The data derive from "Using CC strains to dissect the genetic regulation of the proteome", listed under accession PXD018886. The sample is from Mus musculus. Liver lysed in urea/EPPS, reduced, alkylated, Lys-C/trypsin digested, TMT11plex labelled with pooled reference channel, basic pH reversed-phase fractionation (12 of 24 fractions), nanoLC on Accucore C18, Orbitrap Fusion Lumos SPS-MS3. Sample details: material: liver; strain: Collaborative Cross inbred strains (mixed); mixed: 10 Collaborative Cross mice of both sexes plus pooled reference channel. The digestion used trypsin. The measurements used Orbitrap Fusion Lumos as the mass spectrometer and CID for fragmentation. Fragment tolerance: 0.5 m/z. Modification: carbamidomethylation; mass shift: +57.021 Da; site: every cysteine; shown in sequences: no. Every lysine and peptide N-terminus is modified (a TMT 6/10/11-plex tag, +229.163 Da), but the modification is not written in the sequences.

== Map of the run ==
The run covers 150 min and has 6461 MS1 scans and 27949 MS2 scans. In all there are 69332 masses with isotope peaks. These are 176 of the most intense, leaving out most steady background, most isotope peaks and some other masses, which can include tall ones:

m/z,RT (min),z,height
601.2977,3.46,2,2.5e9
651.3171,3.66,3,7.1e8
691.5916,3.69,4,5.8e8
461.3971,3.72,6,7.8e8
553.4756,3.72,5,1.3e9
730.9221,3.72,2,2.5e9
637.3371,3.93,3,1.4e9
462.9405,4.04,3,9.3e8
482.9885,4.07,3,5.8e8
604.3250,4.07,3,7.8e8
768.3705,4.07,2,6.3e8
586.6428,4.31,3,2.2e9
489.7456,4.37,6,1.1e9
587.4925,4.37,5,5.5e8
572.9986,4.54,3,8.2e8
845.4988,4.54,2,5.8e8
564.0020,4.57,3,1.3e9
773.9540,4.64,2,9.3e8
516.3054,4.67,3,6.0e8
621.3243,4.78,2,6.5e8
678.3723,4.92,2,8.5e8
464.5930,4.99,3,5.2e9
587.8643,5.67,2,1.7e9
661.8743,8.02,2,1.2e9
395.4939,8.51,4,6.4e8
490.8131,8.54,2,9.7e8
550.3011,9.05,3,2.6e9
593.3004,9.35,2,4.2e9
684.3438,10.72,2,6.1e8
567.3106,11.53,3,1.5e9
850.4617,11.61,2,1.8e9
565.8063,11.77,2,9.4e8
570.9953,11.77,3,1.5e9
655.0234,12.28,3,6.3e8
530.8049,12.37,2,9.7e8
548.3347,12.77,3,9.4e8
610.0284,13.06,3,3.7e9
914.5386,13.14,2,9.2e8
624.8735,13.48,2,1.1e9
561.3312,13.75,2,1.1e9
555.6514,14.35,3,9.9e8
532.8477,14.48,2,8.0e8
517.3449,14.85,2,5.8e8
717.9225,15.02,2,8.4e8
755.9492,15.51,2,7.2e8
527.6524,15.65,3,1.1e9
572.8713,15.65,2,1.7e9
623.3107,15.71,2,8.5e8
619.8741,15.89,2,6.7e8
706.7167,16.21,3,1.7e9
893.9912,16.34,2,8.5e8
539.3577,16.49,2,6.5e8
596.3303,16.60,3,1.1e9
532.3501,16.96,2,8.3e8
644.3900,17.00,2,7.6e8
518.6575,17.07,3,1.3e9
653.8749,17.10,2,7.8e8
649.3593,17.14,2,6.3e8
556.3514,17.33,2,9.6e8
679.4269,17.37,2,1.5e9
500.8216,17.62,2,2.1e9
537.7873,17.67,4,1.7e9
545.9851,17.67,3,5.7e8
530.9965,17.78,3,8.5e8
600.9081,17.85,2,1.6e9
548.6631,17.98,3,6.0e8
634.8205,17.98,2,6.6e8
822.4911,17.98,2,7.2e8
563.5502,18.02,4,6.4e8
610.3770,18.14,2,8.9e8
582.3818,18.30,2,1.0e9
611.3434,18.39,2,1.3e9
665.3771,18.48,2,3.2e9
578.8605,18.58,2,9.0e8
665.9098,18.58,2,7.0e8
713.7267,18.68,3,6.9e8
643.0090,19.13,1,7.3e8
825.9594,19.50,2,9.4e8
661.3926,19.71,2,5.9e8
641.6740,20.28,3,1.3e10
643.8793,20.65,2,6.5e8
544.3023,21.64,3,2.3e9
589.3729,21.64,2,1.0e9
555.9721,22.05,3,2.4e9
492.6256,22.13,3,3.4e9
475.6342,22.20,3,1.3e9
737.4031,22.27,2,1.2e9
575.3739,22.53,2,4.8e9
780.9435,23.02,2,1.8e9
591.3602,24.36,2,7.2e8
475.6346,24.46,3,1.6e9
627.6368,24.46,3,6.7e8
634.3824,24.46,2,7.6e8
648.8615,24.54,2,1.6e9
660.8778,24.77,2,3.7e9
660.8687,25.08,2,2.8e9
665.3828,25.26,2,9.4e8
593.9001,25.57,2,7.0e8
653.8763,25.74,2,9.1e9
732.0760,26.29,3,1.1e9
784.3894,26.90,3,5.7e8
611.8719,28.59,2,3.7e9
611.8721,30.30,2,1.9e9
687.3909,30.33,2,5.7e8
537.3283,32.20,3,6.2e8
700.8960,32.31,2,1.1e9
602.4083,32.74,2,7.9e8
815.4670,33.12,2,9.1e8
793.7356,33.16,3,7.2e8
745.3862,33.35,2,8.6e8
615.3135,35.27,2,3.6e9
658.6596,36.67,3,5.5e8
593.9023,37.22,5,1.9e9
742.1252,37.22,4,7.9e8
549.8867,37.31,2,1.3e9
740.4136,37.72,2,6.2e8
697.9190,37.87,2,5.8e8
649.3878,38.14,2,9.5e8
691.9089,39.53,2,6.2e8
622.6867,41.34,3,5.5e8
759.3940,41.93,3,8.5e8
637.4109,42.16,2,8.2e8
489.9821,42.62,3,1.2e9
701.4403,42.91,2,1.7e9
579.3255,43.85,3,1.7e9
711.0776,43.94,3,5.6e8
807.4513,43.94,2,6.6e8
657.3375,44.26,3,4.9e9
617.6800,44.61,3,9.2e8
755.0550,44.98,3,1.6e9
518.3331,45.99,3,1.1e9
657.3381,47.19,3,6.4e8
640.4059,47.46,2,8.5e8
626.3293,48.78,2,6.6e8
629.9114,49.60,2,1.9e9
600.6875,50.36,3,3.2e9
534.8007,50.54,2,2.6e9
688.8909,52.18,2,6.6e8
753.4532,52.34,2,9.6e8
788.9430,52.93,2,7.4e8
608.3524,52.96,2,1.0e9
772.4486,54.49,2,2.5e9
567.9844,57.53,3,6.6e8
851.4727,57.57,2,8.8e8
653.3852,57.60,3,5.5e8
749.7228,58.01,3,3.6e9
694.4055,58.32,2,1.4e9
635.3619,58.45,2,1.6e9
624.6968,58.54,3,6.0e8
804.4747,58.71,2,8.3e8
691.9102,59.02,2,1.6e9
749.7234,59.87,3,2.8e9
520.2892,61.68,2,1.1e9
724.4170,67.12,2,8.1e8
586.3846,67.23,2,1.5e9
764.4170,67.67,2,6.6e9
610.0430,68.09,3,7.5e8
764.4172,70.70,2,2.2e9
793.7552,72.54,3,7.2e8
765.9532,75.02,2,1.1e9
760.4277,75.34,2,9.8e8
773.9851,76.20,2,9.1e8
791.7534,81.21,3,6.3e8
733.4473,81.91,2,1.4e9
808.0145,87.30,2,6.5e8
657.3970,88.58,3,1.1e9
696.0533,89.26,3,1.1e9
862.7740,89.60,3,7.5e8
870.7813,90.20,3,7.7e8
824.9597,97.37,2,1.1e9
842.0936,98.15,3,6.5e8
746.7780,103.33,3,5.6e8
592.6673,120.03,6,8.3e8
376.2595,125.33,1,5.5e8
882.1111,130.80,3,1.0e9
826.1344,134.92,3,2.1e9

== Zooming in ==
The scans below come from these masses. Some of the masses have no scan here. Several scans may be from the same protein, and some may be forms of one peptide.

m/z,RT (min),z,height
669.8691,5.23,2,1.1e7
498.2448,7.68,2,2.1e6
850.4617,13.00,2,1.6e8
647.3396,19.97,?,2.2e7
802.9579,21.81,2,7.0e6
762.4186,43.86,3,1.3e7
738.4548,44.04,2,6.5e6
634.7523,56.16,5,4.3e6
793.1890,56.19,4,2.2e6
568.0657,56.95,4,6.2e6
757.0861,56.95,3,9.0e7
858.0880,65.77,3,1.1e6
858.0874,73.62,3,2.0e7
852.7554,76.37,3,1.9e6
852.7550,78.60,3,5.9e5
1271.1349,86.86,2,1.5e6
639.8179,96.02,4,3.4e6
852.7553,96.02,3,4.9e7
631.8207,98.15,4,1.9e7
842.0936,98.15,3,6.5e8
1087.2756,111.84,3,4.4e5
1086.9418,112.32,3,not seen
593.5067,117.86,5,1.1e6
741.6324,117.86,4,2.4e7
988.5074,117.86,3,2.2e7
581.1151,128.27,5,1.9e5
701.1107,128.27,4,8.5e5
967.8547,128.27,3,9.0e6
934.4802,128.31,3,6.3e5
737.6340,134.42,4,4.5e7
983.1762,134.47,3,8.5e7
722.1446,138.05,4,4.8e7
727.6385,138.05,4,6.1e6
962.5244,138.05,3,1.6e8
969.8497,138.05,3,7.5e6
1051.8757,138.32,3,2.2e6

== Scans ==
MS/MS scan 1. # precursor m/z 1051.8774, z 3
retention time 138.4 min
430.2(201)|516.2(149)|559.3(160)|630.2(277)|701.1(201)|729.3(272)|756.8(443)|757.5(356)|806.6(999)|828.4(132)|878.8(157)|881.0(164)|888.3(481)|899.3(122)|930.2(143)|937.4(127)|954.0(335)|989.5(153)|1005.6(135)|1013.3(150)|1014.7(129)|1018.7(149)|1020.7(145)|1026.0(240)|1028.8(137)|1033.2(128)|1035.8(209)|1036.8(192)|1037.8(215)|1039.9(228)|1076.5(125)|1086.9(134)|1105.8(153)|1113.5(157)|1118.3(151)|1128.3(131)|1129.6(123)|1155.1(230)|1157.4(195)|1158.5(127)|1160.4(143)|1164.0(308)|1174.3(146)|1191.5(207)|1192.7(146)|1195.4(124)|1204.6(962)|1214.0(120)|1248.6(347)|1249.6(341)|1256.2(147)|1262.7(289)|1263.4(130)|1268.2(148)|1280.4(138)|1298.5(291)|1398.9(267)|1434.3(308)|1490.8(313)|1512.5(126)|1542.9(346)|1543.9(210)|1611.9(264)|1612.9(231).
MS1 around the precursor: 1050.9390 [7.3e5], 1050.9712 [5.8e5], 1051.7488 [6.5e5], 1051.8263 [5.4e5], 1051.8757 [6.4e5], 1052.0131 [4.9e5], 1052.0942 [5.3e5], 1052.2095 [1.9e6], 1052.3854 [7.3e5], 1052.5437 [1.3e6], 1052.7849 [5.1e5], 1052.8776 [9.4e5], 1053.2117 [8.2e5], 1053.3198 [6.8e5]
Likeliest peptide: QASPSQESINQLVYMGFDTVVAEAALR (probable, 90%)
Protein: NEDD8 ultimate buster 1 (Nub1, P54729)
Ion assignments: 430.2: y4+; 559.3: y5+ +E; 630.2: y6+ +A; 729.3: y7+ +V; 1191.5: y11+; 1248.6: y12+ +G; 1542.9: y14+ +YM; 1398.9: y26++; 516.2: b3+ +QAS; 1157.4: b9+; 756.8: b12++ +NQL; 1611.9: b13+ +V; 806.6: b13++; 888.3: b14++ +Y; 1113.5: b18++; 1298.5: b22++; 878.8: b14-H2O++; 828.4: y8+ or b6+; 1164.0: y21++ or b19++; 1158.5: b9+ 13C; 1192.7: y11+ 13C; 1249.6: y12+ 13C; 1543.9: y14+ 13C; 1612.9: b13+ 13C

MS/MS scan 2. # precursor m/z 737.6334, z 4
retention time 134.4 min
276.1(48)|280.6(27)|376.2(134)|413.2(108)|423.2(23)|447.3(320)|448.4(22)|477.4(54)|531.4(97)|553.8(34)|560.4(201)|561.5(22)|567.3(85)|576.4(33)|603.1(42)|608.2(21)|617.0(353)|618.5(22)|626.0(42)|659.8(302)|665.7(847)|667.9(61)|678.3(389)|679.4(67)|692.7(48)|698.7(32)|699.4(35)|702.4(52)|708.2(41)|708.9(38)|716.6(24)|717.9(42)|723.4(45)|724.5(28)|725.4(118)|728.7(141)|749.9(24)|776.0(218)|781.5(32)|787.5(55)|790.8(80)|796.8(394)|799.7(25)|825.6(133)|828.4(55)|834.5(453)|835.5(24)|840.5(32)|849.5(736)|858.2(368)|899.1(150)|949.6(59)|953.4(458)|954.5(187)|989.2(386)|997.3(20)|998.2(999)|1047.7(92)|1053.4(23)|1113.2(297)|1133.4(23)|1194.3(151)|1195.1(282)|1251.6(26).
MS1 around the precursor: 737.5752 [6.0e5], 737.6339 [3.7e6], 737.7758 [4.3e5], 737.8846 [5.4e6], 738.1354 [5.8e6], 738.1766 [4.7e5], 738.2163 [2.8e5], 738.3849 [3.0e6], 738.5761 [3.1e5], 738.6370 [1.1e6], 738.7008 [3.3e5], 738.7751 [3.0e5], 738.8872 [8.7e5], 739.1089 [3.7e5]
Likeliest peptide: PGFFFQPTVFTDVEDHMYIAK (secure, 99%)
Protein: Cytosolic 10-formyltetrahydrofolate dehydrogenase (Aldh1l1, Q8R0Y6)
Ion assignments: 376.2: y1+ +K; 447.3: y2+ +A; 560.4: y3+ +I; 723.4: y4+ +Y; 553.8: y7++ +DHM; 667.9: y9++ +VE; 725.4: y10++ +D; 776.0: y11++ +T; 849.5: y12++ +F; 899.1: y13++ +V; 949.6: y14++ +T; 998.2: y15++ +P; 665.7: y15+++; 531.4: b3+ +PGF; 678.3: b4+ +F; 825.6: b5+ +F; 413.2: b5++; 953.4: b6+ +Q; 699.4: b10++; 749.9: b11++ +T; 1047.7: b16++; 1113.2: b17++ +M; 1194.3: b18++ +Y; 989.2: y15-H2O++; 448.4: y2+ 13C; 561.5: y3+ 13C; 679.4: b4+ 13C; 954.5: b6+ 13C

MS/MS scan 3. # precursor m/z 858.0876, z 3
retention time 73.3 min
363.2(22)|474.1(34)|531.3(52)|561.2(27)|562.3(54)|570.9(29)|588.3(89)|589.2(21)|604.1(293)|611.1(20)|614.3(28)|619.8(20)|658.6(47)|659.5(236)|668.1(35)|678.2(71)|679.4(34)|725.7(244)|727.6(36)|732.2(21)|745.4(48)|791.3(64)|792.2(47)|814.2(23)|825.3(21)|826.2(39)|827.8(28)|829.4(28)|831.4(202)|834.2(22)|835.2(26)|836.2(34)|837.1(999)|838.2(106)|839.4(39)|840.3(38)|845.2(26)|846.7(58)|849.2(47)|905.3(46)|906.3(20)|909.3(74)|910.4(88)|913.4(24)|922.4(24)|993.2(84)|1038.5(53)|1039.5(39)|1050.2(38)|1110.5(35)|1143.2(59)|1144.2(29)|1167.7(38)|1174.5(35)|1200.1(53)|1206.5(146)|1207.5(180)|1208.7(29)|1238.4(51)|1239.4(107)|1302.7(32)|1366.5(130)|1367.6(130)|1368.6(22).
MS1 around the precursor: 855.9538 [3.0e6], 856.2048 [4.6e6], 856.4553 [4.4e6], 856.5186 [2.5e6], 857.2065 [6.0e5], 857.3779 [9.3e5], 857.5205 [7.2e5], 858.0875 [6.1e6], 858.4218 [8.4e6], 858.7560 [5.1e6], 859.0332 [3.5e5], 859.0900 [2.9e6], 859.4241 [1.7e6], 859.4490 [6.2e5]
Likeliest peptide: ETAM(ox)INW(diox)DQPAEAIHNWIR (probable, 90%)
Protein: Cytosolic 10-formyltetrahydrofolate dehydrogenase (Aldh1l1, Q8R0Y6)
Ion assignments: 474.1: y3+ +WIR; 588.3: y4+ +N; 909.3: y7+ +AIH; 1038.5: y8+ +E; 1206.5: y10+ +PA; 604.1: y10++; 725.7: y12++ +DQ; 531.3: b3+ +ETA; 678.2: b4+ +M(ox); 791.3: b5+ +I; 905.3: b6+ +N; 1238.4: b8+ +W(diox)D; 1366.5: b9+ +Q; 732.2: b10++ +P; 993.2: b15++; 589.2: y4+ 13C; 906.3: b6+ 13C; 1039.5: y8+ 13C; 1367.6: b9+ 13C

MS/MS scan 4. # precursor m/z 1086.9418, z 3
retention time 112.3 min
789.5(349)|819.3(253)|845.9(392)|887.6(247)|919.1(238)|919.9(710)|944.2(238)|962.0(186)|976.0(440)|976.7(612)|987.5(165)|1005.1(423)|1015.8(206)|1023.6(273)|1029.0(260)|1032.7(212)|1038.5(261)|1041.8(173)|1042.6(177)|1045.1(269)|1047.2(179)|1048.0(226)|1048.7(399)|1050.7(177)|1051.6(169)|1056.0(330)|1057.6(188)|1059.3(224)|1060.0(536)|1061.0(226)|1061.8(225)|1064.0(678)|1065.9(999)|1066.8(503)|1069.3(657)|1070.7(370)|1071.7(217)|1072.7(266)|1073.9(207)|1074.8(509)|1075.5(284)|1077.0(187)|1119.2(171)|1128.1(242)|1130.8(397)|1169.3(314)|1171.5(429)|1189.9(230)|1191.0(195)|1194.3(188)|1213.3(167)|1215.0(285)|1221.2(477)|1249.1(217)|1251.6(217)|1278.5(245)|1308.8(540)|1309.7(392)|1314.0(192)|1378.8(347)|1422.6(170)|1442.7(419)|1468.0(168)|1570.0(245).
Likeliest peptide: KLTLQM(ox)PYQLFIGGEFVDAEGAK (secure, 99%)
Protein: Cytosolic 10-formyltetrahydrofolate dehydrogenase (Aldh1l1, Q8R0Y6)
Ion assignments: 819.3: y6+; 1251.6: y10+; 1308.8: y11+ +G; 987.5: y16++; 1042.6: b5+; 1189.9: b6+ +M(ox); 789.5: b9++ +PYQ; 919.9: b11++ +LF; 976.0: b12++ +I; 1005.1: b13++ +G; 1171.5: b16++ +GEF; 1278.5: b18++ +VD; 1314.0: b19++ +A; 1442.7: b22++ +EGA; 1191.0: b6+ 13C; 1309.7: y11+ 13C

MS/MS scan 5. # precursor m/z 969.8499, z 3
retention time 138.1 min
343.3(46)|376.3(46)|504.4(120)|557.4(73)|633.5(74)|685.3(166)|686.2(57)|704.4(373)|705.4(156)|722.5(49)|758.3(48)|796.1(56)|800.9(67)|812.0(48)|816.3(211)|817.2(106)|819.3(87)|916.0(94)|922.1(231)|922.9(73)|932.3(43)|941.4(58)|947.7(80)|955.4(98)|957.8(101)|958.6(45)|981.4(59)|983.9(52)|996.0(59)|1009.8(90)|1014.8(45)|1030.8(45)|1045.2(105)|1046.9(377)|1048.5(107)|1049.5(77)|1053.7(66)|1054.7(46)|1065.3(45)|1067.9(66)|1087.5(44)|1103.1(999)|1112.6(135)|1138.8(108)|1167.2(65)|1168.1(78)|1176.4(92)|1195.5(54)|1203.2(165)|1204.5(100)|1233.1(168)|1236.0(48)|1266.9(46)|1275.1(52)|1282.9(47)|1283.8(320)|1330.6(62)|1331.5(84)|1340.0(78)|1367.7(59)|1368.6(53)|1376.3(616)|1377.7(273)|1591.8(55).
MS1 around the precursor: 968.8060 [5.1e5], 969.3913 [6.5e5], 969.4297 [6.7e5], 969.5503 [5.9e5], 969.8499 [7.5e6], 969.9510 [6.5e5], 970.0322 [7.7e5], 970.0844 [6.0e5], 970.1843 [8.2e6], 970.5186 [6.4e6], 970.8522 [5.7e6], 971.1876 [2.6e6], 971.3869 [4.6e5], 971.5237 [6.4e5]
Likeliest peptide: LTLQMPYQLFIGGEFVDAEGAK with a sodium ion in place of a proton (+21.982 Da); the site is not settled (probable, 90%)
Protein: Cytosolic 10-formyltetrahydrofolate dehydrogenase (Aldh1l1, Q8R0Y6)
Ion assignments: 376.3: y1+ +K; 504.4: y3+ +GA; 704.4: y5+ +AE; 819.3: y6+ +D; 1065.3: y8+ +FV; 1330.6: y11+ +GGE(na); 722.5: y12++ +I; 796.1: y13++ +F; 1046.9: y17++; 1282.9: y21++; 343.3: b1+ +L; 557.4: b3+ +TL; 685.3: b4+ +Q; 816.3: b5+ +M; 1204.5: b8+ +PYQ; 922.1: b14++; 1045.2: b16++ +FV; 1048.5: y8-NH3+ or a7+; 1176.4: y19++ or a8+; 705.4: y5+ 13C; 817.2: b5+ 13C

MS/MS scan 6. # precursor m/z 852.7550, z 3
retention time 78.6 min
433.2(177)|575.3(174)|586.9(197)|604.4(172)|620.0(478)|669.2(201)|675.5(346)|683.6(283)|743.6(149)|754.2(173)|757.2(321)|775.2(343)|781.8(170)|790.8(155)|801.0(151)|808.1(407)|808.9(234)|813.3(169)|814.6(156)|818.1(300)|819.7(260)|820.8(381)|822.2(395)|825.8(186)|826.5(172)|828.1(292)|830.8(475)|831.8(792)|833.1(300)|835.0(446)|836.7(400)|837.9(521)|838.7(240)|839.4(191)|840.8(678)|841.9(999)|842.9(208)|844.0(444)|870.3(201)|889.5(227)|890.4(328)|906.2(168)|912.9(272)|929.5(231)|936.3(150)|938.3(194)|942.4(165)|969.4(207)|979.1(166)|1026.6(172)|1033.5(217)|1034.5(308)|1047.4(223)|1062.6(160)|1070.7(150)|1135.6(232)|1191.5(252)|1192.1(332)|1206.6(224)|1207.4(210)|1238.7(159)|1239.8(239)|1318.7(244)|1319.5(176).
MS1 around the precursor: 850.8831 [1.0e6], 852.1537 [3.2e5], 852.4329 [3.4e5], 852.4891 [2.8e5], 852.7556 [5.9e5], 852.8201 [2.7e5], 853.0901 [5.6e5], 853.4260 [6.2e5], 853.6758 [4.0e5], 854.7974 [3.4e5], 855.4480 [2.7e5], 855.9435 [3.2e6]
Likeliest peptide: ETAMINWDQPAEAIHNW(diox)IR (outside chance, 35%)
Protein: Cytosolic 10-formyltetrahydrofolate dehydrogenase (Aldh1l1, Q8R0Y6), if the peptide is right
Ion assignments: 757.2: y5+; 870.3: y6+ +I; 683.6: y11++; 775.2: b5+; 889.5: b6+ +N; 743.6: b11++; 808.1: b12++ +E; 844.0: b13++ +A; 1191.5: b18++; 620.0: y10++ or y4+

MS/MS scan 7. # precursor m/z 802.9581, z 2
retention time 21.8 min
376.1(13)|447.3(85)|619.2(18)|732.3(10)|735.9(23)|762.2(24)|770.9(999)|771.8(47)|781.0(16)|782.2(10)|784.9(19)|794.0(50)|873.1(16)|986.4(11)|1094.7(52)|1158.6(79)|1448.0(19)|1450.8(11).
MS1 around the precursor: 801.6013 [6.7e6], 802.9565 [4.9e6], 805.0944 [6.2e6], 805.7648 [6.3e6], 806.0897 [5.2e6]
Likeliest peptide: PNTAM(ox)LLGDAK (probable, 90%)
Protein: NAD(P) transhydrogenase, mitochondrial (Nnt, Q61941)
Ion assignments: 376.1: y1+ +K; 447.3: y2+ +A; 619.2: y4+ +GD; 986.4: b7+; 1158.6: b9+ +GD; 794.0: precursor-H2O++

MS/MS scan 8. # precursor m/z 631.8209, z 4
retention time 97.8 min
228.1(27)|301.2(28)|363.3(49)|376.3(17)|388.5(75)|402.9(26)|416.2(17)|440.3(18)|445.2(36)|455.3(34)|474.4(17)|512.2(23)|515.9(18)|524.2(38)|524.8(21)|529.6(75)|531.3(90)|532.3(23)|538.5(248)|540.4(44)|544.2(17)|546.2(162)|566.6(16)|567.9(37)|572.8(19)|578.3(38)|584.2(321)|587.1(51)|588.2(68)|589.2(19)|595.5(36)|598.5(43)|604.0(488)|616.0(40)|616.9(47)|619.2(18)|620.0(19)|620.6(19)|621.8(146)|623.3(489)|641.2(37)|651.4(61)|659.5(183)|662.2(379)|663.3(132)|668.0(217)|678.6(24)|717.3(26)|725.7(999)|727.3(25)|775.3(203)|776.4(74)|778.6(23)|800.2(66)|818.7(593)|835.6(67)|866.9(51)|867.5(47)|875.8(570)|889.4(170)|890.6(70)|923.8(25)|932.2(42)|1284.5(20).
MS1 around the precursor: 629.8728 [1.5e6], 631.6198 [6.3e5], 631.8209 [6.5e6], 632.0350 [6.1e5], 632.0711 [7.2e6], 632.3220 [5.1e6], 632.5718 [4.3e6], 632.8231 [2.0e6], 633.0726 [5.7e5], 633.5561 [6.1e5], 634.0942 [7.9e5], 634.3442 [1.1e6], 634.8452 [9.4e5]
Against scan 3, this peptide measures about 47.99 Da lighter. Recurring here: scan 3's b3+, y4+, y10++ and y12++.
Likeliest peptide: ETAMINWDQPAEAIHNWIR (secure, 99%)
Protein: Cytosolic 10-formyltetrahydrofolate dehydrogenase (Aldh1l1, Q8R0Y6)
Ion assignments: 588.2: y4+; 363.3: y5++ +H; 455.3: y7++ +AI; 604.0: y10++ +PAE; 668.0: y11++ +Q; 725.7: y12++ +D; 818.7: y13++ +W; 875.8: y14++ +N; 584.2: y14+++; 621.8: y15+++ +I; 531.3: b3+ +ETA; 662.2: b4+ +M; 775.3: b5+ +I; 889.4: b6+ +N; 546.2: y9-H2O++ or y13+++; 532.3: b3+ 13C; 589.2: y4+ 13C; 663.3: b4+ 13C; 776.4: b5+ 13C

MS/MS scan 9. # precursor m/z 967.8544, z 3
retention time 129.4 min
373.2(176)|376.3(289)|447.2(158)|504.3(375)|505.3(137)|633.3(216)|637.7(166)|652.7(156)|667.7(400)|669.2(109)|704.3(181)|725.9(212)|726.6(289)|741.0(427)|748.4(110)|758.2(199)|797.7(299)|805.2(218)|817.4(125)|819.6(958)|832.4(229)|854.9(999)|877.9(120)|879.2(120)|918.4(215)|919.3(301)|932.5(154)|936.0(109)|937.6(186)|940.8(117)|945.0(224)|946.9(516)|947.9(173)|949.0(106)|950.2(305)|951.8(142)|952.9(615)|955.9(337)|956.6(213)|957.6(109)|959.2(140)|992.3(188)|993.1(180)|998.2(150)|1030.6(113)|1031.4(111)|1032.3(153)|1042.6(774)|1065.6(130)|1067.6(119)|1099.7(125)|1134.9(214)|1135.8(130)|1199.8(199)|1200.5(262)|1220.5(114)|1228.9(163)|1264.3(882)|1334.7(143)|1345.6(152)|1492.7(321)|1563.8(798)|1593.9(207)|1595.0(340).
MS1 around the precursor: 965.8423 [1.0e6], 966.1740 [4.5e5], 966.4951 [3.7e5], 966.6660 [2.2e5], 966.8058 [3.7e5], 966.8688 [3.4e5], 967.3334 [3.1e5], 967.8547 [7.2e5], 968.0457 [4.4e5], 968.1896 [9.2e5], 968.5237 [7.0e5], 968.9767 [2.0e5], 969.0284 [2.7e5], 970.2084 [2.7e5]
Relative to scan 4, the neutral mass is about 357.26 Da lighter. Shared peaks include scan 4's y6+. Moved by the same mass, divided by the ion's charge: that scan's b6+ to 832.4 (b5+ here), b11++ to 741.0 (b10++ here), b12++ to 797.7 (b11++ here), b18++ to 1099.7 (b17++ here), b19++ to 1134.9 (b18++ here).
Likeliest peptide: LTLQM(ox)PYQLFIGGEFVDAEGAK (secure, 99%)
Protein: Cytosolic 10-formyltetrahydrofolate dehydrogenase (Aldh1l1, Q8R0Y6)
Ion assignments: 376.3: y1+ +K; 447.2: y2+ +A; 504.3: y3+ +G; 633.3: y4+ +E; 704.3: y5+ +A; 819.6: y6+ +D; 918.4: y7+ +V; 1065.6: y8+ +F; 832.4: b5+; 1220.5: b8+ +PYQ; 741.0: b10++ +LF; 1593.9: b11+ +I; 797.7: b11++; 854.9: b13++ +GG; 919.3: b14++ +E; 1099.7: b17++ +FVD; 1134.9: b18++ +A; 1199.8: b19++ +E; 505.3: y3+ 13C

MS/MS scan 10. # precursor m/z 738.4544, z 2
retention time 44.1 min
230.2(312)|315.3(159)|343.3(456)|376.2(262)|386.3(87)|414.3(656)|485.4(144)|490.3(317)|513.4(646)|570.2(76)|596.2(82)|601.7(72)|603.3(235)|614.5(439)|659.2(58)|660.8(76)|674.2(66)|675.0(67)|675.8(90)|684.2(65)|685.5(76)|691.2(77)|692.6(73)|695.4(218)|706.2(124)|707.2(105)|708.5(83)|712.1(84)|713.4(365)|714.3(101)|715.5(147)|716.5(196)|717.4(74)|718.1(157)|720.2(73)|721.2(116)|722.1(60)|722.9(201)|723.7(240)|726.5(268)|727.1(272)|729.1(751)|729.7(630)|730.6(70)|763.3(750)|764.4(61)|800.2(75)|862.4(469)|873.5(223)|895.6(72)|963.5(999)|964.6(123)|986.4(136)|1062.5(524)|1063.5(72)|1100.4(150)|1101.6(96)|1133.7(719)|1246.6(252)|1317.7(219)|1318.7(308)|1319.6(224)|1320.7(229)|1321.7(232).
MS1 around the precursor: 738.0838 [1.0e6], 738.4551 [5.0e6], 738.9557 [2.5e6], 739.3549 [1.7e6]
Likeliest peptide: LAVTVCINK (secure, 99%)
Protein: 116 kDa U5 small nuclear ribonucleoprotein component (Eftud2, O08810)
Ion assignments: 376.2: y1+ +K; 490.3: y2+ +N; 603.3: y3+ +I; 763.3: y4+ +C; 862.4: y5+ +V; 963.5: y6+ +T; 1062.5: y7+ +V; 1133.7: y8+ +A; 343.3: b1+ +L; 414.3: b2+ +A; 513.4: b3+ +V; 614.5: b4+ +T; 713.4: b5+ +V; 873.5: b6+ +C; 986.4: b7+ +I; 1100.4: b8+ +N; 695.4: b5-H2O+; 315.3: a1+; 386.3: a2+; 485.4: a3+; 685.5: a5+; 729.1: precursor-H2O++; 714.3: b5+ 13C; 764.4: y4+ 13C; 964.6: y6+ 13C; 1063.5: y7+ 13C; 1101.6: b8+ 13C

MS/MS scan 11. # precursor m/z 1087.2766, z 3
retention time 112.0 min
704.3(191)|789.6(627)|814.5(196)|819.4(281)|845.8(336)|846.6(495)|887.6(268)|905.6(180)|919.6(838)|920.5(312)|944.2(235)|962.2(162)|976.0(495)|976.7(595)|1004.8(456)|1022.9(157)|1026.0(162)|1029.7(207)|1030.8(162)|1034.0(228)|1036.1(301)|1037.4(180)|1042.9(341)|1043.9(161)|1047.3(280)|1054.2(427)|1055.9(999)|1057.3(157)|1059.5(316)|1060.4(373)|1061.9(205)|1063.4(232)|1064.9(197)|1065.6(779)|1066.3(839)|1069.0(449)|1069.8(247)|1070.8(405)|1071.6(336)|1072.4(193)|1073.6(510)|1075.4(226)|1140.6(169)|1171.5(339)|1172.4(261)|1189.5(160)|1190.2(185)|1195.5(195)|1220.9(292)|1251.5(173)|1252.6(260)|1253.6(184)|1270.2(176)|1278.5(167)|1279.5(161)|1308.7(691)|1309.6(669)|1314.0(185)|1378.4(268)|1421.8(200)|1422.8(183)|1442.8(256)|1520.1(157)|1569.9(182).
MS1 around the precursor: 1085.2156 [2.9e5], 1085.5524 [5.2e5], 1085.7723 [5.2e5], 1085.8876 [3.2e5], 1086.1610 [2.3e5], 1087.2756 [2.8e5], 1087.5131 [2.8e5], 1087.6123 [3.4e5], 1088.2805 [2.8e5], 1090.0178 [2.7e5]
Likeliest peptide: KLTLQM(ox)PYQLFIGGEFVDAEGAK picked at isotope +1 (secure, 98%)
Protein: Cytosolic 10-formyltetrahydrofolate dehydrogenase (Aldh1l1, Q8R0Y6)
Ion assignments: 704.3: y5+; 819.4: y6+ +D; 1065.6: y8+ +FV; 1251.5: y10+ +GE; 1308.7: y11+ +G; 1421.8: y12+ +I; 905.6: y15++ +QLF; 1042.9: b5+; 789.6: b9++; 919.6: b11++ +LF; 976.0: b12++ +I; 1004.8: b13++ +G; 1171.5: b16++ +GEF; 1278.5: b18++ +VD; 1314.0: b19++ +A; 1378.4: b20++ +E; 1442.8: b22++ +GA; 1220.9: b17++ or y20-H2O++; 1043.9: b5+ 13C; 1309.6: y11+ 13C; 1422.8: y12+ 13C

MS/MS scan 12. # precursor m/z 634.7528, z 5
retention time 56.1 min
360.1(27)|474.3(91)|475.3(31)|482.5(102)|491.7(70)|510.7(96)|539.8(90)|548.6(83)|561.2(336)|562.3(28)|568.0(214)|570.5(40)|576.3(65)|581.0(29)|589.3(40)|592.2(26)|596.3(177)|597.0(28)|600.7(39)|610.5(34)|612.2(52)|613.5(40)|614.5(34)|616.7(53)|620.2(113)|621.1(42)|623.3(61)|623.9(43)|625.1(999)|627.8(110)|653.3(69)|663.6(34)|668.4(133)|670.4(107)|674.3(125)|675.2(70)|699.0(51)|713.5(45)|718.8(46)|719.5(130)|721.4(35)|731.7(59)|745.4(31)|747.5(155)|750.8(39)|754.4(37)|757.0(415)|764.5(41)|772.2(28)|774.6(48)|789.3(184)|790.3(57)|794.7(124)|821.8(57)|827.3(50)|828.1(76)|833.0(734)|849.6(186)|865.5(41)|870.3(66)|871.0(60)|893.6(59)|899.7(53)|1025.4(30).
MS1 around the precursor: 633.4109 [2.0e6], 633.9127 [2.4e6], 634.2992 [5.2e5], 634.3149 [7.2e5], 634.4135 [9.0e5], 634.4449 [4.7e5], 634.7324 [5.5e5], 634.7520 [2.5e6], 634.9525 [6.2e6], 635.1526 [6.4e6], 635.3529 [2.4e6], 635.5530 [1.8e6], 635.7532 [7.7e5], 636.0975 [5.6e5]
Likeliest peptide: FAQLCEKHGILRENIIDLSNANR (secure, 99%)
Protein: Major urinary protein 1 (Mup1, P11588)
Ion assignments: 360.1: y3+ +ANR; 474.3: y4+ +N; 561.2: y5+ +S; 674.3: y6+ +L; 789.3: y7+ +D; 764.5: y13++; 576.3: b3+ +FAQ; 668.4: b7++; 757.0: b15+++; 794.7: b16+++ +I; 833.0: b17+++ +D; 849.6: y15++ or b5+; 475.3: y4+ 13C; 562.3: y5+ 13C; 675.2: y6+ 13C; 790.3: y7+ 13C

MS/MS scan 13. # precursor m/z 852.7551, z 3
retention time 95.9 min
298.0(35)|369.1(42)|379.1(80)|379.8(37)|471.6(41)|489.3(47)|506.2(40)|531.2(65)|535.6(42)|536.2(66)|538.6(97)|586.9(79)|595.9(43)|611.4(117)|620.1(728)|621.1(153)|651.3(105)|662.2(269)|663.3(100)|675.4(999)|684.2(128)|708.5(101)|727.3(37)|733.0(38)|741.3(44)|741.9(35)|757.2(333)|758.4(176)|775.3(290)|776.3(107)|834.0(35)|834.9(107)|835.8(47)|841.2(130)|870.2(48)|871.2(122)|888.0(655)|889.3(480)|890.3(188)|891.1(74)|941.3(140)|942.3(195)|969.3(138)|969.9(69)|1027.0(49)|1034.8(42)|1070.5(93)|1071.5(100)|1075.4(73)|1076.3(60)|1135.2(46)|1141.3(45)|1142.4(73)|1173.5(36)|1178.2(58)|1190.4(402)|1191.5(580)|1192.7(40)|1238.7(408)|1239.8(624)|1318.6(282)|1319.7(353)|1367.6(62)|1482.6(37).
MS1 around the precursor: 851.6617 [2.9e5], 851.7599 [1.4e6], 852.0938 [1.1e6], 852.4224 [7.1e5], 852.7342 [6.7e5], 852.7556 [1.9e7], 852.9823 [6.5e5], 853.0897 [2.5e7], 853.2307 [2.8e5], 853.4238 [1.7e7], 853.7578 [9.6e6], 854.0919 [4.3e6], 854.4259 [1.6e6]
Compared with scan 3, the neutral mass is about 16.00 Da lighter. Recurring here: scan 3's b3+. Shifted by that mass: scan 3's b4+ to 662.2, b5+ to 775.3, b6+ to 889.3.
Likeliest peptide: ETAMINWDQPAEAIHNW(diox)IR (probable, 90%)
Protein: Cytosolic 10-formyltetrahydrofolate dehydrogenase (Aldh1l1, Q8R0Y6)
Ion assignments: 506.2: y3+ +W(diox)IR; 620.1: y4+ +N; 757.2: y5+ +H; 379.1: y5++; 870.2: y6+ +I; 941.3: y7+ +A; 1070.5: y8+ +E; 535.6: y8++; 1238.7: y10+ +PA; 684.2: y11++ +Q; 741.3: y12++ +D; 531.2: b3+ +ETA; 662.2: b4+ +M; 775.3: b5+ +I; 889.3: b6+ +N; 1075.4: b7+ +W; 1190.4: b8+ +D; 1318.6: b9+ +Q; 708.5: b10++ +P; 969.3: b15++; 1135.2: b17++ +NW(diox); 1191.5: b18++ +I; 871.2: b6-H2O+; 1173.5: b8-NH3+; 621.1: y4+ 13C; 663.3: b4+ 13C; 758.4: y5+ 13C; 776.3: b5+ 13C; 890.3: b6+ 13C; 1076.3: b7+ 13C

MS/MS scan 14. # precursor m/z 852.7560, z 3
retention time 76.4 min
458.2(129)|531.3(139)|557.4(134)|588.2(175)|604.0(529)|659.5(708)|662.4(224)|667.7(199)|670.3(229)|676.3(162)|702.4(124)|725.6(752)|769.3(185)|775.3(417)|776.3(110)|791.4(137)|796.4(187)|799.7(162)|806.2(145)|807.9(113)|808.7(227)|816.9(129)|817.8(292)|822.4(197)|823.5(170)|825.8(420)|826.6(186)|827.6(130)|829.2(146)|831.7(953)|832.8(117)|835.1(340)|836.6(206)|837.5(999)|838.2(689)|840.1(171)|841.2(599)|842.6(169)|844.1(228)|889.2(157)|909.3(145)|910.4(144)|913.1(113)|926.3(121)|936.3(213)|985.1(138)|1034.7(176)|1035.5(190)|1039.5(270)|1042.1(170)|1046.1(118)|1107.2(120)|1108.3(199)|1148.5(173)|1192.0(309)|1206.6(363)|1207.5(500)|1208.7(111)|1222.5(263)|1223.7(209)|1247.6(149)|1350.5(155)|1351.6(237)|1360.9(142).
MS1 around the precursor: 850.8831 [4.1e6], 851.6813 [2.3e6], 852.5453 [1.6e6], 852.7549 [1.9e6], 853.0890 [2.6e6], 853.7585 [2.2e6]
The same precursor as scan 13, but 20 min earlier. A modification may sit on another residue here, which would move the fragments between the two sites. The peaks in common include that scan's b3+, b4+, b5+ and b18++.
Likeliest peptide: ETAMINW(diox)DQPAEAIHNWIR (probable, 85%)
Protein: Cytosolic 10-formyltetrahydrofolate dehydrogenase (Aldh1l1, Q8R0Y6)
Ion assignments: 588.2: y4+; 838.2: y6+ +IH; 909.3: y7+ +A; 1206.6: y10+ +PAE; 604.0: y10++; 667.7: y11++ +Q; 725.6: y12++ +D; 531.3: b3+ +ETA; 662.4: b4+ +M; 775.3: b5+ +I; 1222.5: b8+ +NW(diox)D; 1350.5: b9+ +Q; 985.1: b15++; 1042.1: b16++ +N; 1192.0: b18++ +WI; 676.3: b9++ or y16+++; 776.3: b5+ 13C; 1223.7: b8+ 13C

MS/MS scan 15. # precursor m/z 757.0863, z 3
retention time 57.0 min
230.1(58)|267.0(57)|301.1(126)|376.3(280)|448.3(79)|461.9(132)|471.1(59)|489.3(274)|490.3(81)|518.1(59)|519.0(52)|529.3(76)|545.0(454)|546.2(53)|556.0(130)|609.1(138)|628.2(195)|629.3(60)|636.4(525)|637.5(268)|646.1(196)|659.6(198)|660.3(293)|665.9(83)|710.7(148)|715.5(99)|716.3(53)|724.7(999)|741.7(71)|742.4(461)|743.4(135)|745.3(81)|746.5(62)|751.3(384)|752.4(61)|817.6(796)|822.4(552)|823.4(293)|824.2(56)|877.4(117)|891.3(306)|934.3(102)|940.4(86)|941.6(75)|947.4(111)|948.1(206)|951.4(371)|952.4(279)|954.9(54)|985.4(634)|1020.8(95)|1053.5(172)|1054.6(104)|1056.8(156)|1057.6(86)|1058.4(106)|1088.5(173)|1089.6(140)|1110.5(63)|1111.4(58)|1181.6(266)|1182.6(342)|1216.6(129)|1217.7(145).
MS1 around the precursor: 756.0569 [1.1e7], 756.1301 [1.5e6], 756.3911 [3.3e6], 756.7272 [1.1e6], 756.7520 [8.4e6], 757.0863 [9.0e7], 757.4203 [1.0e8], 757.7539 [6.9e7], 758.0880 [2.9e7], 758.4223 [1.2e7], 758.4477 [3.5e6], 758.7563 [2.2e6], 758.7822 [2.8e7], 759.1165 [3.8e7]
Likeliest peptide: APMVNPTLGAHEADFLK (secure, 99%)
Protein: NAD(P) transhydrogenase, mitochondrial (Nnt, Q61941)
Ion assignments: 376.3: y1+ +K; 489.3: y2+ +L; 636.4: y3+ +F; 822.4: y5+ +AD; 951.4: y6+ +E; 1088.5: y7+ +H; 545.0: y7++; 1216.6: y9+ +GA; 609.1: y9++; 985.4: y16++; 301.1: b1+ +A; 529.3: b3+ +PM; 628.2: b4+ +V; 742.4: b5+ +N; 940.4: b7+ +PT; 1053.5: b8+ +L; 1110.5: b9+ +G; 556.0: b9++; 1181.6: b10+ +A; 660.3: b11++ +H; 724.7: b12++ +E; 817.6: b14++ +AD; 891.3: b15++ +F; 947.4: b16++ +L; 715.5: b12-H2O++; 490.3: y2+ 13C; 629.3: b4+ 13C; 637.5: y3+ 13C; 743.4: b5+ 13C; 823.4: y5+ 13C; 952.4: y6+ 13C; 1054.6: b8+ 13C; 1089.6: y7+ 13C

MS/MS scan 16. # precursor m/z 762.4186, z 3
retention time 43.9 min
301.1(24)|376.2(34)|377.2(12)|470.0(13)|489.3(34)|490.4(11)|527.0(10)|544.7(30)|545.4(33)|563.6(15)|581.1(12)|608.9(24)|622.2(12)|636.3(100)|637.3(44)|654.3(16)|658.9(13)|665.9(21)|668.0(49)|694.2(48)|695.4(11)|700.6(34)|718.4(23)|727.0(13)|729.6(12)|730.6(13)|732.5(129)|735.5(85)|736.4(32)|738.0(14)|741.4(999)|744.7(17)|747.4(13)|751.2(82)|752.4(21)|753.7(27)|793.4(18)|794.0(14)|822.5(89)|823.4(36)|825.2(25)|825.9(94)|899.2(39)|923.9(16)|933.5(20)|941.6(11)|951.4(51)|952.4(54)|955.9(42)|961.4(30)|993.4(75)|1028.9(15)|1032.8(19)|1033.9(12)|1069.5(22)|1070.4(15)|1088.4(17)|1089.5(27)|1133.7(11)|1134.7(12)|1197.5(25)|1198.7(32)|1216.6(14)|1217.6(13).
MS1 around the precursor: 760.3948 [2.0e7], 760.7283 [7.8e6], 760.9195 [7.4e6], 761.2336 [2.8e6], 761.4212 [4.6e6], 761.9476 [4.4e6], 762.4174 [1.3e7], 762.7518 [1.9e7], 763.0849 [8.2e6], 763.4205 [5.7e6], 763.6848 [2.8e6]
Compared with scan 15, this peptide measures about 16.00 Da heavier. The peaks in common include scan 15's b1+, y2+, y3+, y5+, y6+, y7++ and y9++. Shifted by that mass, divided by the ion's charge: scan 15's b3+ to 545.4, b8+ to 1069.5, b10+ to 1197.5, b11++ to 668.0, b12++ to 732.5.
Likeliest peptide: APM(ox)VNPTLGAHEADFLK (secure, 98%)
Protein: NAD(P) transhydrogenase, mitochondrial (Nnt, Q61941)
Ion assignments: 489.3: y2+ +LK; 636.3: y3+ +F; 751.2: y4+ +D; 822.5: y5+ +A; 951.4: y6+ +E; 544.7: y7++ +H; 608.9: y9++ +GA; 301.1: b1+ +A; 545.4: b3+ +PM(ox); 1069.5: b8+; 1197.5: b10+ +GA; 668.0: b11++ +H; 732.5: b12++ +E; 825.9: b14++ +AD; 899.2: b15++ +F; 933.5: y6-H2O+; 1198.7: y9-H2O+; 741.4: b5-NH3+; 490.4: y2+ 13C; 637.3: y3+ 13C; 823.4: y5+ 13C; 1070.4: b8+ 13C

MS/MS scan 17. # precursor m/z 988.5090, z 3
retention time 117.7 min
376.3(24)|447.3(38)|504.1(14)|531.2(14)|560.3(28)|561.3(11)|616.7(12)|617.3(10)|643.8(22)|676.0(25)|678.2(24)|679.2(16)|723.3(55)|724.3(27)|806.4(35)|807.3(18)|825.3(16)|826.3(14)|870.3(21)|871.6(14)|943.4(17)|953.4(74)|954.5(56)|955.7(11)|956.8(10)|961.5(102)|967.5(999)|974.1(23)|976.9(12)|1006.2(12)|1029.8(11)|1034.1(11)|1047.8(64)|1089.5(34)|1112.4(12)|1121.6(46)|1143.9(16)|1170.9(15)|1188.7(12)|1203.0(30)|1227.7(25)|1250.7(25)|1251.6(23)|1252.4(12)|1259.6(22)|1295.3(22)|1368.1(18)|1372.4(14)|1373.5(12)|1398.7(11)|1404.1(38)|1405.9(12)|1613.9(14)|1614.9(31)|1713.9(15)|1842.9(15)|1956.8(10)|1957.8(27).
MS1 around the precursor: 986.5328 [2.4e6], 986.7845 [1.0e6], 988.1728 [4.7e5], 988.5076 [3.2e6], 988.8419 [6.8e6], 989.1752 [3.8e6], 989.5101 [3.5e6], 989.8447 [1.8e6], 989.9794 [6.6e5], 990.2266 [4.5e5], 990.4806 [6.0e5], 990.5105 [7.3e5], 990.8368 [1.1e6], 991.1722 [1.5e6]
Against scan 2, this peptide measures about 16.00 Da heavier. Recurring here: that scan's b4+, b6+, y1+, y2+, y3+ and y4+. Moved by the same mass, divided by the ion's charge: scan 2's y9++ to 676.0.
Likeliest peptide: PGFFFQPTVFTDVEDHM(ox)YIAK (secure, 99%)
Protein: Cytosolic 10-formyltetrahydrofolate dehydrogenase (Aldh1l1, Q8R0Y6)
Ion assignments: 376.3: y1+ +K; 447.3: y2+ +A; 560.3: y3+ +I; 723.3: y4+ +Y; 676.0: y9++; 678.2: b4+; 953.4: b6+ +FQ; 1250.7: b9+ +PTV; 1203.0: b18++; 561.3: y3+ 13C; 954.5: b6+ 13C

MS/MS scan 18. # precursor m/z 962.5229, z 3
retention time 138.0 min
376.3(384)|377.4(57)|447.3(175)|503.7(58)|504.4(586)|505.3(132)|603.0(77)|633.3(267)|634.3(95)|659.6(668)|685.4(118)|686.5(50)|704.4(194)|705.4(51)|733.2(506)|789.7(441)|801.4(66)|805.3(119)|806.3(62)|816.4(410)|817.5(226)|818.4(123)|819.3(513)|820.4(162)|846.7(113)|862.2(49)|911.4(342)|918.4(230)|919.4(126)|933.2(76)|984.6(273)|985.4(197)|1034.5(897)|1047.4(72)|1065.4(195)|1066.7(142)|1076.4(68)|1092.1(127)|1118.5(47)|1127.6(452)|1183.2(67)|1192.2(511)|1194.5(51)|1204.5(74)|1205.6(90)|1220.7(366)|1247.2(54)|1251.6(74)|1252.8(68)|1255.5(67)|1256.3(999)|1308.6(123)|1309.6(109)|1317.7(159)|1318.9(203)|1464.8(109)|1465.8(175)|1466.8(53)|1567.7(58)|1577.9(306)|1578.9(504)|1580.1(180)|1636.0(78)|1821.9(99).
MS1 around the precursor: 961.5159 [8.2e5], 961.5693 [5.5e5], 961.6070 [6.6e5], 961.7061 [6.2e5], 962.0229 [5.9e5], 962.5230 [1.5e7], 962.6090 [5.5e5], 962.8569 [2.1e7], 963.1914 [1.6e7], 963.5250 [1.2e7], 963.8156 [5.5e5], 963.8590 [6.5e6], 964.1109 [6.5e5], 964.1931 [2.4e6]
Against scan 9, the neutral mass is about 15.99 Da lighter. The peaks in common include that scan's y1+, y2+, y3+, y4+, y5+, y6+, y7+ and y8+. Moved by the same mass, divided by the ion's charge: scan 9's b5+ to 816.4, b8+ to 1204.5, b11+ to 1577.9, b11++ to 789.7, b13++ to 846.7.
Likeliest peptide: LTLQMPYQLFIGGEFVDAEGAK (secure, 99%)
Protein: Cytosolic 10-formyltetrahydrofolate dehydrogenase (Aldh1l1, Q8R0Y6)
Ion assignments: 376.3: y1+ +K; 447.3: y2+ +A; 504.4: y3+ +G; 633.3: y4+ +E; 704.4: y5+ +A; 819.3: y6+ +D; 918.4: y7+ +V; 1065.4: y8+ +F; 1194.5: y9+ +E; 1251.6: y10+ +G; 1308.6: y11+ +G; 685.4: b4+; 816.4: b5+ +M; 1076.4: b7+ +PY; 1204.5: b8+ +Q; 1317.7: b9+ +L; 1464.8: b10+ +F; 1577.9: b11+ +I; 789.7: b11++; 846.7: b13++ +GG; 911.4: b14++ +E; 984.6: b15++ +F; 1034.5: b16++ +V; 1255.5: b21++; 801.4: y6-H2O+; 1047.4: y8-H2O+; 377.4: y1+ 13C; 505.3: y3+ 13C; 634.3: y4+ 13C; 705.4: y5+ 13C; 817.5: b5+ 13C; 820.4: y6+ 13C; 919.4: y7+ 13C; 1309.6: y11+ 13C

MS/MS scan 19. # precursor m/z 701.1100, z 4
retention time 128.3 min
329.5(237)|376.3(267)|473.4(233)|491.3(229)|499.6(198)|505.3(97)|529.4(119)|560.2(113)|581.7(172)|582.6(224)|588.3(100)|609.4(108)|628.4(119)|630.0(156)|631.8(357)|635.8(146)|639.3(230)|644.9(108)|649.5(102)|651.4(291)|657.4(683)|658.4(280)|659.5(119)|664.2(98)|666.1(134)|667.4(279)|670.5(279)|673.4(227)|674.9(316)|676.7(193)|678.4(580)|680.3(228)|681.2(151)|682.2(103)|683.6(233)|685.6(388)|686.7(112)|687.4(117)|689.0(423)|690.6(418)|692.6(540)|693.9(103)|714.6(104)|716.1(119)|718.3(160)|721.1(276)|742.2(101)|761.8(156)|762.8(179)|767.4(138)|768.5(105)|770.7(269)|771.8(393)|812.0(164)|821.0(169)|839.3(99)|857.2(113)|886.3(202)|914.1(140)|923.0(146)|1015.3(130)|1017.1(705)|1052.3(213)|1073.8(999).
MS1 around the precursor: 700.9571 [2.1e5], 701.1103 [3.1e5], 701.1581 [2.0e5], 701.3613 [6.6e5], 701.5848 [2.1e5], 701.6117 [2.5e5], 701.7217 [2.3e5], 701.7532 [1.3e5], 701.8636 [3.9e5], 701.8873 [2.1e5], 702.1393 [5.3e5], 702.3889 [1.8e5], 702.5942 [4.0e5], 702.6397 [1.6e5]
Likeliest peptide: FFGEFTGFVDMCVQHIPSPK (probable, 90%)
Protein: 116 kDa U5 small nuclear ribonucleoprotein component (Eftud2, O08810)
Ion assignments: 376.3: y1+ +K; 473.4: y2+ +P; 560.2: y3+ +S; 657.4: y4+ +P; 689.0: b10++; 770.7: y5+ or y11++; 658.4: y4+ 13C

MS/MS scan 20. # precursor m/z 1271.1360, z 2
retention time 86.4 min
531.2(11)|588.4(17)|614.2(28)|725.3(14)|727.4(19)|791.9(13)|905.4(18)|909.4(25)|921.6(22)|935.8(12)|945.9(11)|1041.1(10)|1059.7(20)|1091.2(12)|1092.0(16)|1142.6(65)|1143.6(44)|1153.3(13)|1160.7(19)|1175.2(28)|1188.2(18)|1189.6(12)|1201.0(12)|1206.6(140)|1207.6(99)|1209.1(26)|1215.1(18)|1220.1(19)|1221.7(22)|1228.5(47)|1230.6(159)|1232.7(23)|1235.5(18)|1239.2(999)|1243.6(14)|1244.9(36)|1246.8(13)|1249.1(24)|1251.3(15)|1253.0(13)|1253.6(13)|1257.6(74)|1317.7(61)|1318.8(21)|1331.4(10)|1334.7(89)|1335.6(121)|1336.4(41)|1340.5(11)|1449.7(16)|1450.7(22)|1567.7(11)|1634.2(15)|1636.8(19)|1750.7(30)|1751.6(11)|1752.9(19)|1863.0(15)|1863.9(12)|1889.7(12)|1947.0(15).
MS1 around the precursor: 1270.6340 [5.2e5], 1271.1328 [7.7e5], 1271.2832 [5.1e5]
Likeliest peptide: ETAM(ox)INWDQPAEAIHN(deam)WIR (uncertain, 45%); ETAM(ox)INWDQPAEAIHNWIR picked at isotope +1 (outside chance, 35%)
Protein: Cytosolic 10-formyltetrahydrofolate dehydrogenase (Aldh1l1, Q8R0Y6)
Ion assignments (best match): 1335.6: y11+; 1450.7: y12+ +D; 1750.7: y14+ +NW; 1206.6: b8+; 1334.7: b9+ +Q; 1751.6: y14+ 13C

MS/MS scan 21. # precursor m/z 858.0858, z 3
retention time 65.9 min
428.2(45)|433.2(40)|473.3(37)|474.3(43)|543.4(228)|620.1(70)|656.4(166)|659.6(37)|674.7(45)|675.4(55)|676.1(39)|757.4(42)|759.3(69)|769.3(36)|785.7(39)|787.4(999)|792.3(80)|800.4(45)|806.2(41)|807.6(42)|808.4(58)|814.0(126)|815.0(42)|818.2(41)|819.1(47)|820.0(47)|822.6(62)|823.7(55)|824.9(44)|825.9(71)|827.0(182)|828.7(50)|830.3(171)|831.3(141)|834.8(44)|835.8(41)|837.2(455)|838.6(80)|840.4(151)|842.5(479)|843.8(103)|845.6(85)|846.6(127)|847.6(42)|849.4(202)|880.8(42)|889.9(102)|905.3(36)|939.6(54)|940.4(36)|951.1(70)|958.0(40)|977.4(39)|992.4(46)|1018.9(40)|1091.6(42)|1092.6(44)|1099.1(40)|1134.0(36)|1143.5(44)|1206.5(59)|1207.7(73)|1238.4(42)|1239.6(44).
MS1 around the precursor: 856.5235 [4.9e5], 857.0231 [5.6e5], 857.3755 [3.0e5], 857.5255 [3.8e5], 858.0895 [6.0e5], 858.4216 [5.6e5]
Likeliest peptide: unknown

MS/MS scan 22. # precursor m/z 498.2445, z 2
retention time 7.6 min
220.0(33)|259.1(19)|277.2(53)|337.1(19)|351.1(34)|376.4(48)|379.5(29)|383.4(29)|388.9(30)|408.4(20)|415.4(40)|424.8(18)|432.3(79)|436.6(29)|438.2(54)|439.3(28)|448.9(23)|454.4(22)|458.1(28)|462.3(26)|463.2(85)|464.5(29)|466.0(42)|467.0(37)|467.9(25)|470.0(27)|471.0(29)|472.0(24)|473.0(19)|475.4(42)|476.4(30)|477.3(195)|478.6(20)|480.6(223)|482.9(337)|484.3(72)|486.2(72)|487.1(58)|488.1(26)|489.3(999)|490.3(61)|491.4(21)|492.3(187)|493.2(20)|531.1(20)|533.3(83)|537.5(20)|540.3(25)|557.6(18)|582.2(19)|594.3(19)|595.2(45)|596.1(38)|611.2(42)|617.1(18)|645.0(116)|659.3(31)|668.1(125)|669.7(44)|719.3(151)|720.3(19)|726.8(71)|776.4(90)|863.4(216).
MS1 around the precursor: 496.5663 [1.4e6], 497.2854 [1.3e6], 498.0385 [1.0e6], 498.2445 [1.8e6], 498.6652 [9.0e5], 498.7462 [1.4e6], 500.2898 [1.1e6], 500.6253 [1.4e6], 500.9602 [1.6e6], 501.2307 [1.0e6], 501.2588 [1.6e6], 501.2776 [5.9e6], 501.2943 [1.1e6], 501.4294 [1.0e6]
Likeliest peptide: MATWGSN (probable, 90%)
Protein: Glutathione S-transferase Mu 7 (Gstm7, Q80W21)
Ion assignments: 220.0: y2+ +SN; 277.2: y3+ +G; 463.2: y4+ +W; 432.3: b2+ +MA; 533.3: b3+ +T; 719.3: b4+ +W; 776.4: b5+ +G; 863.4: b6+ +S; 489.3: precursor-H2O++; 720.3: b4+ 13C

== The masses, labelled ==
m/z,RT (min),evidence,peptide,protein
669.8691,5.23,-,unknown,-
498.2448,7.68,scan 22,MATWGSN,Gstm7
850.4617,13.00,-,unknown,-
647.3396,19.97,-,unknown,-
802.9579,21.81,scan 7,PNTAM(ox)LLGDAK,Nnt
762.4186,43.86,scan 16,APM(ox)VNPTLGAHEADFLK,Nnt
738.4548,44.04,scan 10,LAVTVCINK,Eftud2
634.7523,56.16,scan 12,FAQLCEKHGILRENIIDLSNANR,Mup1
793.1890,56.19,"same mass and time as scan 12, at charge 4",FAQLCEKHGILRENIIDLSNANR,Mup1
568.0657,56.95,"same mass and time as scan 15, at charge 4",APMVNPTLGAHEADFLK,Nnt
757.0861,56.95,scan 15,APMVNPTLGAHEADFLK,Nnt
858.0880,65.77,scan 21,unknown,-
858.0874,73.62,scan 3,ETAM(ox)INW(diox)DQPAEAIHNWIR,Aldh1l1
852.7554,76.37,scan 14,ETAMINW(diox)DQPAEAIHNWIR,Aldh1l1
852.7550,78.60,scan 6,ETAMINWDQPAEAIHNW(diox)IR (only a guess),"Aldh1l1, if the peptide is right"
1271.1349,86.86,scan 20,ETAM(ox)INWDQPAEAIHN(deam)WIR (uncertain),Aldh1l1
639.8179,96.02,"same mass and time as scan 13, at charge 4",ETAMINWDQPAEAIHNW(diox)IR,Aldh1l1
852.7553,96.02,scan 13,ETAMINWDQPAEAIHNW(diox)IR,Aldh1l1
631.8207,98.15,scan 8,ETAMINWDQPAEAIHNWIR,Aldh1l1
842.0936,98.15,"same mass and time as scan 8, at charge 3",ETAMINWDQPAEAIHNWIR,Aldh1l1
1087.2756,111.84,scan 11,KLTLQM(ox)PYQLFIGGEFVDAEGAK picked at isotope +1,Aldh1l1
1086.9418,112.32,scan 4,KLTLQM(ox)PYQLFIGGEFVDAEGAK,Aldh1l1
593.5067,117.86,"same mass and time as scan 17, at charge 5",PGFFFQPTVFTDVEDHM(ox)YIAK,Aldh1l1
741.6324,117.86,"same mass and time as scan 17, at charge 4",PGFFFQPTVFTDVEDHM(ox)YIAK,Aldh1l1
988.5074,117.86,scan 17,PGFFFQPTVFTDVEDHM(ox)YIAK,Aldh1l1
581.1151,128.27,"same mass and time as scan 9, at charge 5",LTLQM(ox)PYQLFIGGEFVDAEGAK,Aldh1l1
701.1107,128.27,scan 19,FFGEFTGFVDMCVQHIPSPK,Eftud2
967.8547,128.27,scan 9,LTLQM(ox)PYQLFIGGEFVDAEGAK,Aldh1l1
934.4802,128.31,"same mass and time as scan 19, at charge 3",FFGEFTGFVDMCVQHIPSPK,Eftud2
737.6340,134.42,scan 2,PGFFFQPTVFTDVEDHMYIAK,Aldh1l1
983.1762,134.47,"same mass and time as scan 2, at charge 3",PGFFFQPTVFTDVEDHMYIAK,Aldh1l1
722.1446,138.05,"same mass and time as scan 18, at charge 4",LTLQMPYQLFIGGEFVDAEGAK,Aldh1l1
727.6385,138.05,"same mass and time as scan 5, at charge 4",LTLQMPYQLFIGGEFVDAEGAK + a sodium ion in place of a proton (+21.982 Da) (site open),Aldh1l1
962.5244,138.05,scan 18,LTLQMPYQLFIGGEFVDAEGAK,Aldh1l1
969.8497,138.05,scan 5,"LTLQMPYQLFIGGEFVDAEGAK and a sodium ion in place of a proton (+21.982 Da), position not fixed by the fragments",Aldh1l1
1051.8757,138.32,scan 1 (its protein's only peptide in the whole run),QASPSQESINQLVYMGFDTVVAEAALR,Nub1 (rests on one peptide)

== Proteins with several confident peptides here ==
- Scans 2, 3, 4, 5, 8, 9, 11, 13, 14, 17, 18 and 20: 4 peptides of Cytosolic 10-formyltetrahydrofolate dehydrogenase (Aldh1l1, Q8R0Y6). These scans cover residues 207-225, 415-437 and 782-802 of its 902 residues. Scan 6 may belong here too.
- Scans 7, 15 and 16: 2 peptides of NAD(P) transhydrogenase, mitochondrial (Nnt, Q61941). These scans cover residues 130-146 and 1060-1070 of its 1086 residues.
- Scans 10 and 19: 2 peptides of 116 kDa U5 small nuclear ribonucleoprotein component (Eftud2, O08810). These scans cover residues 250-258 and 422-441 of its 971 residues.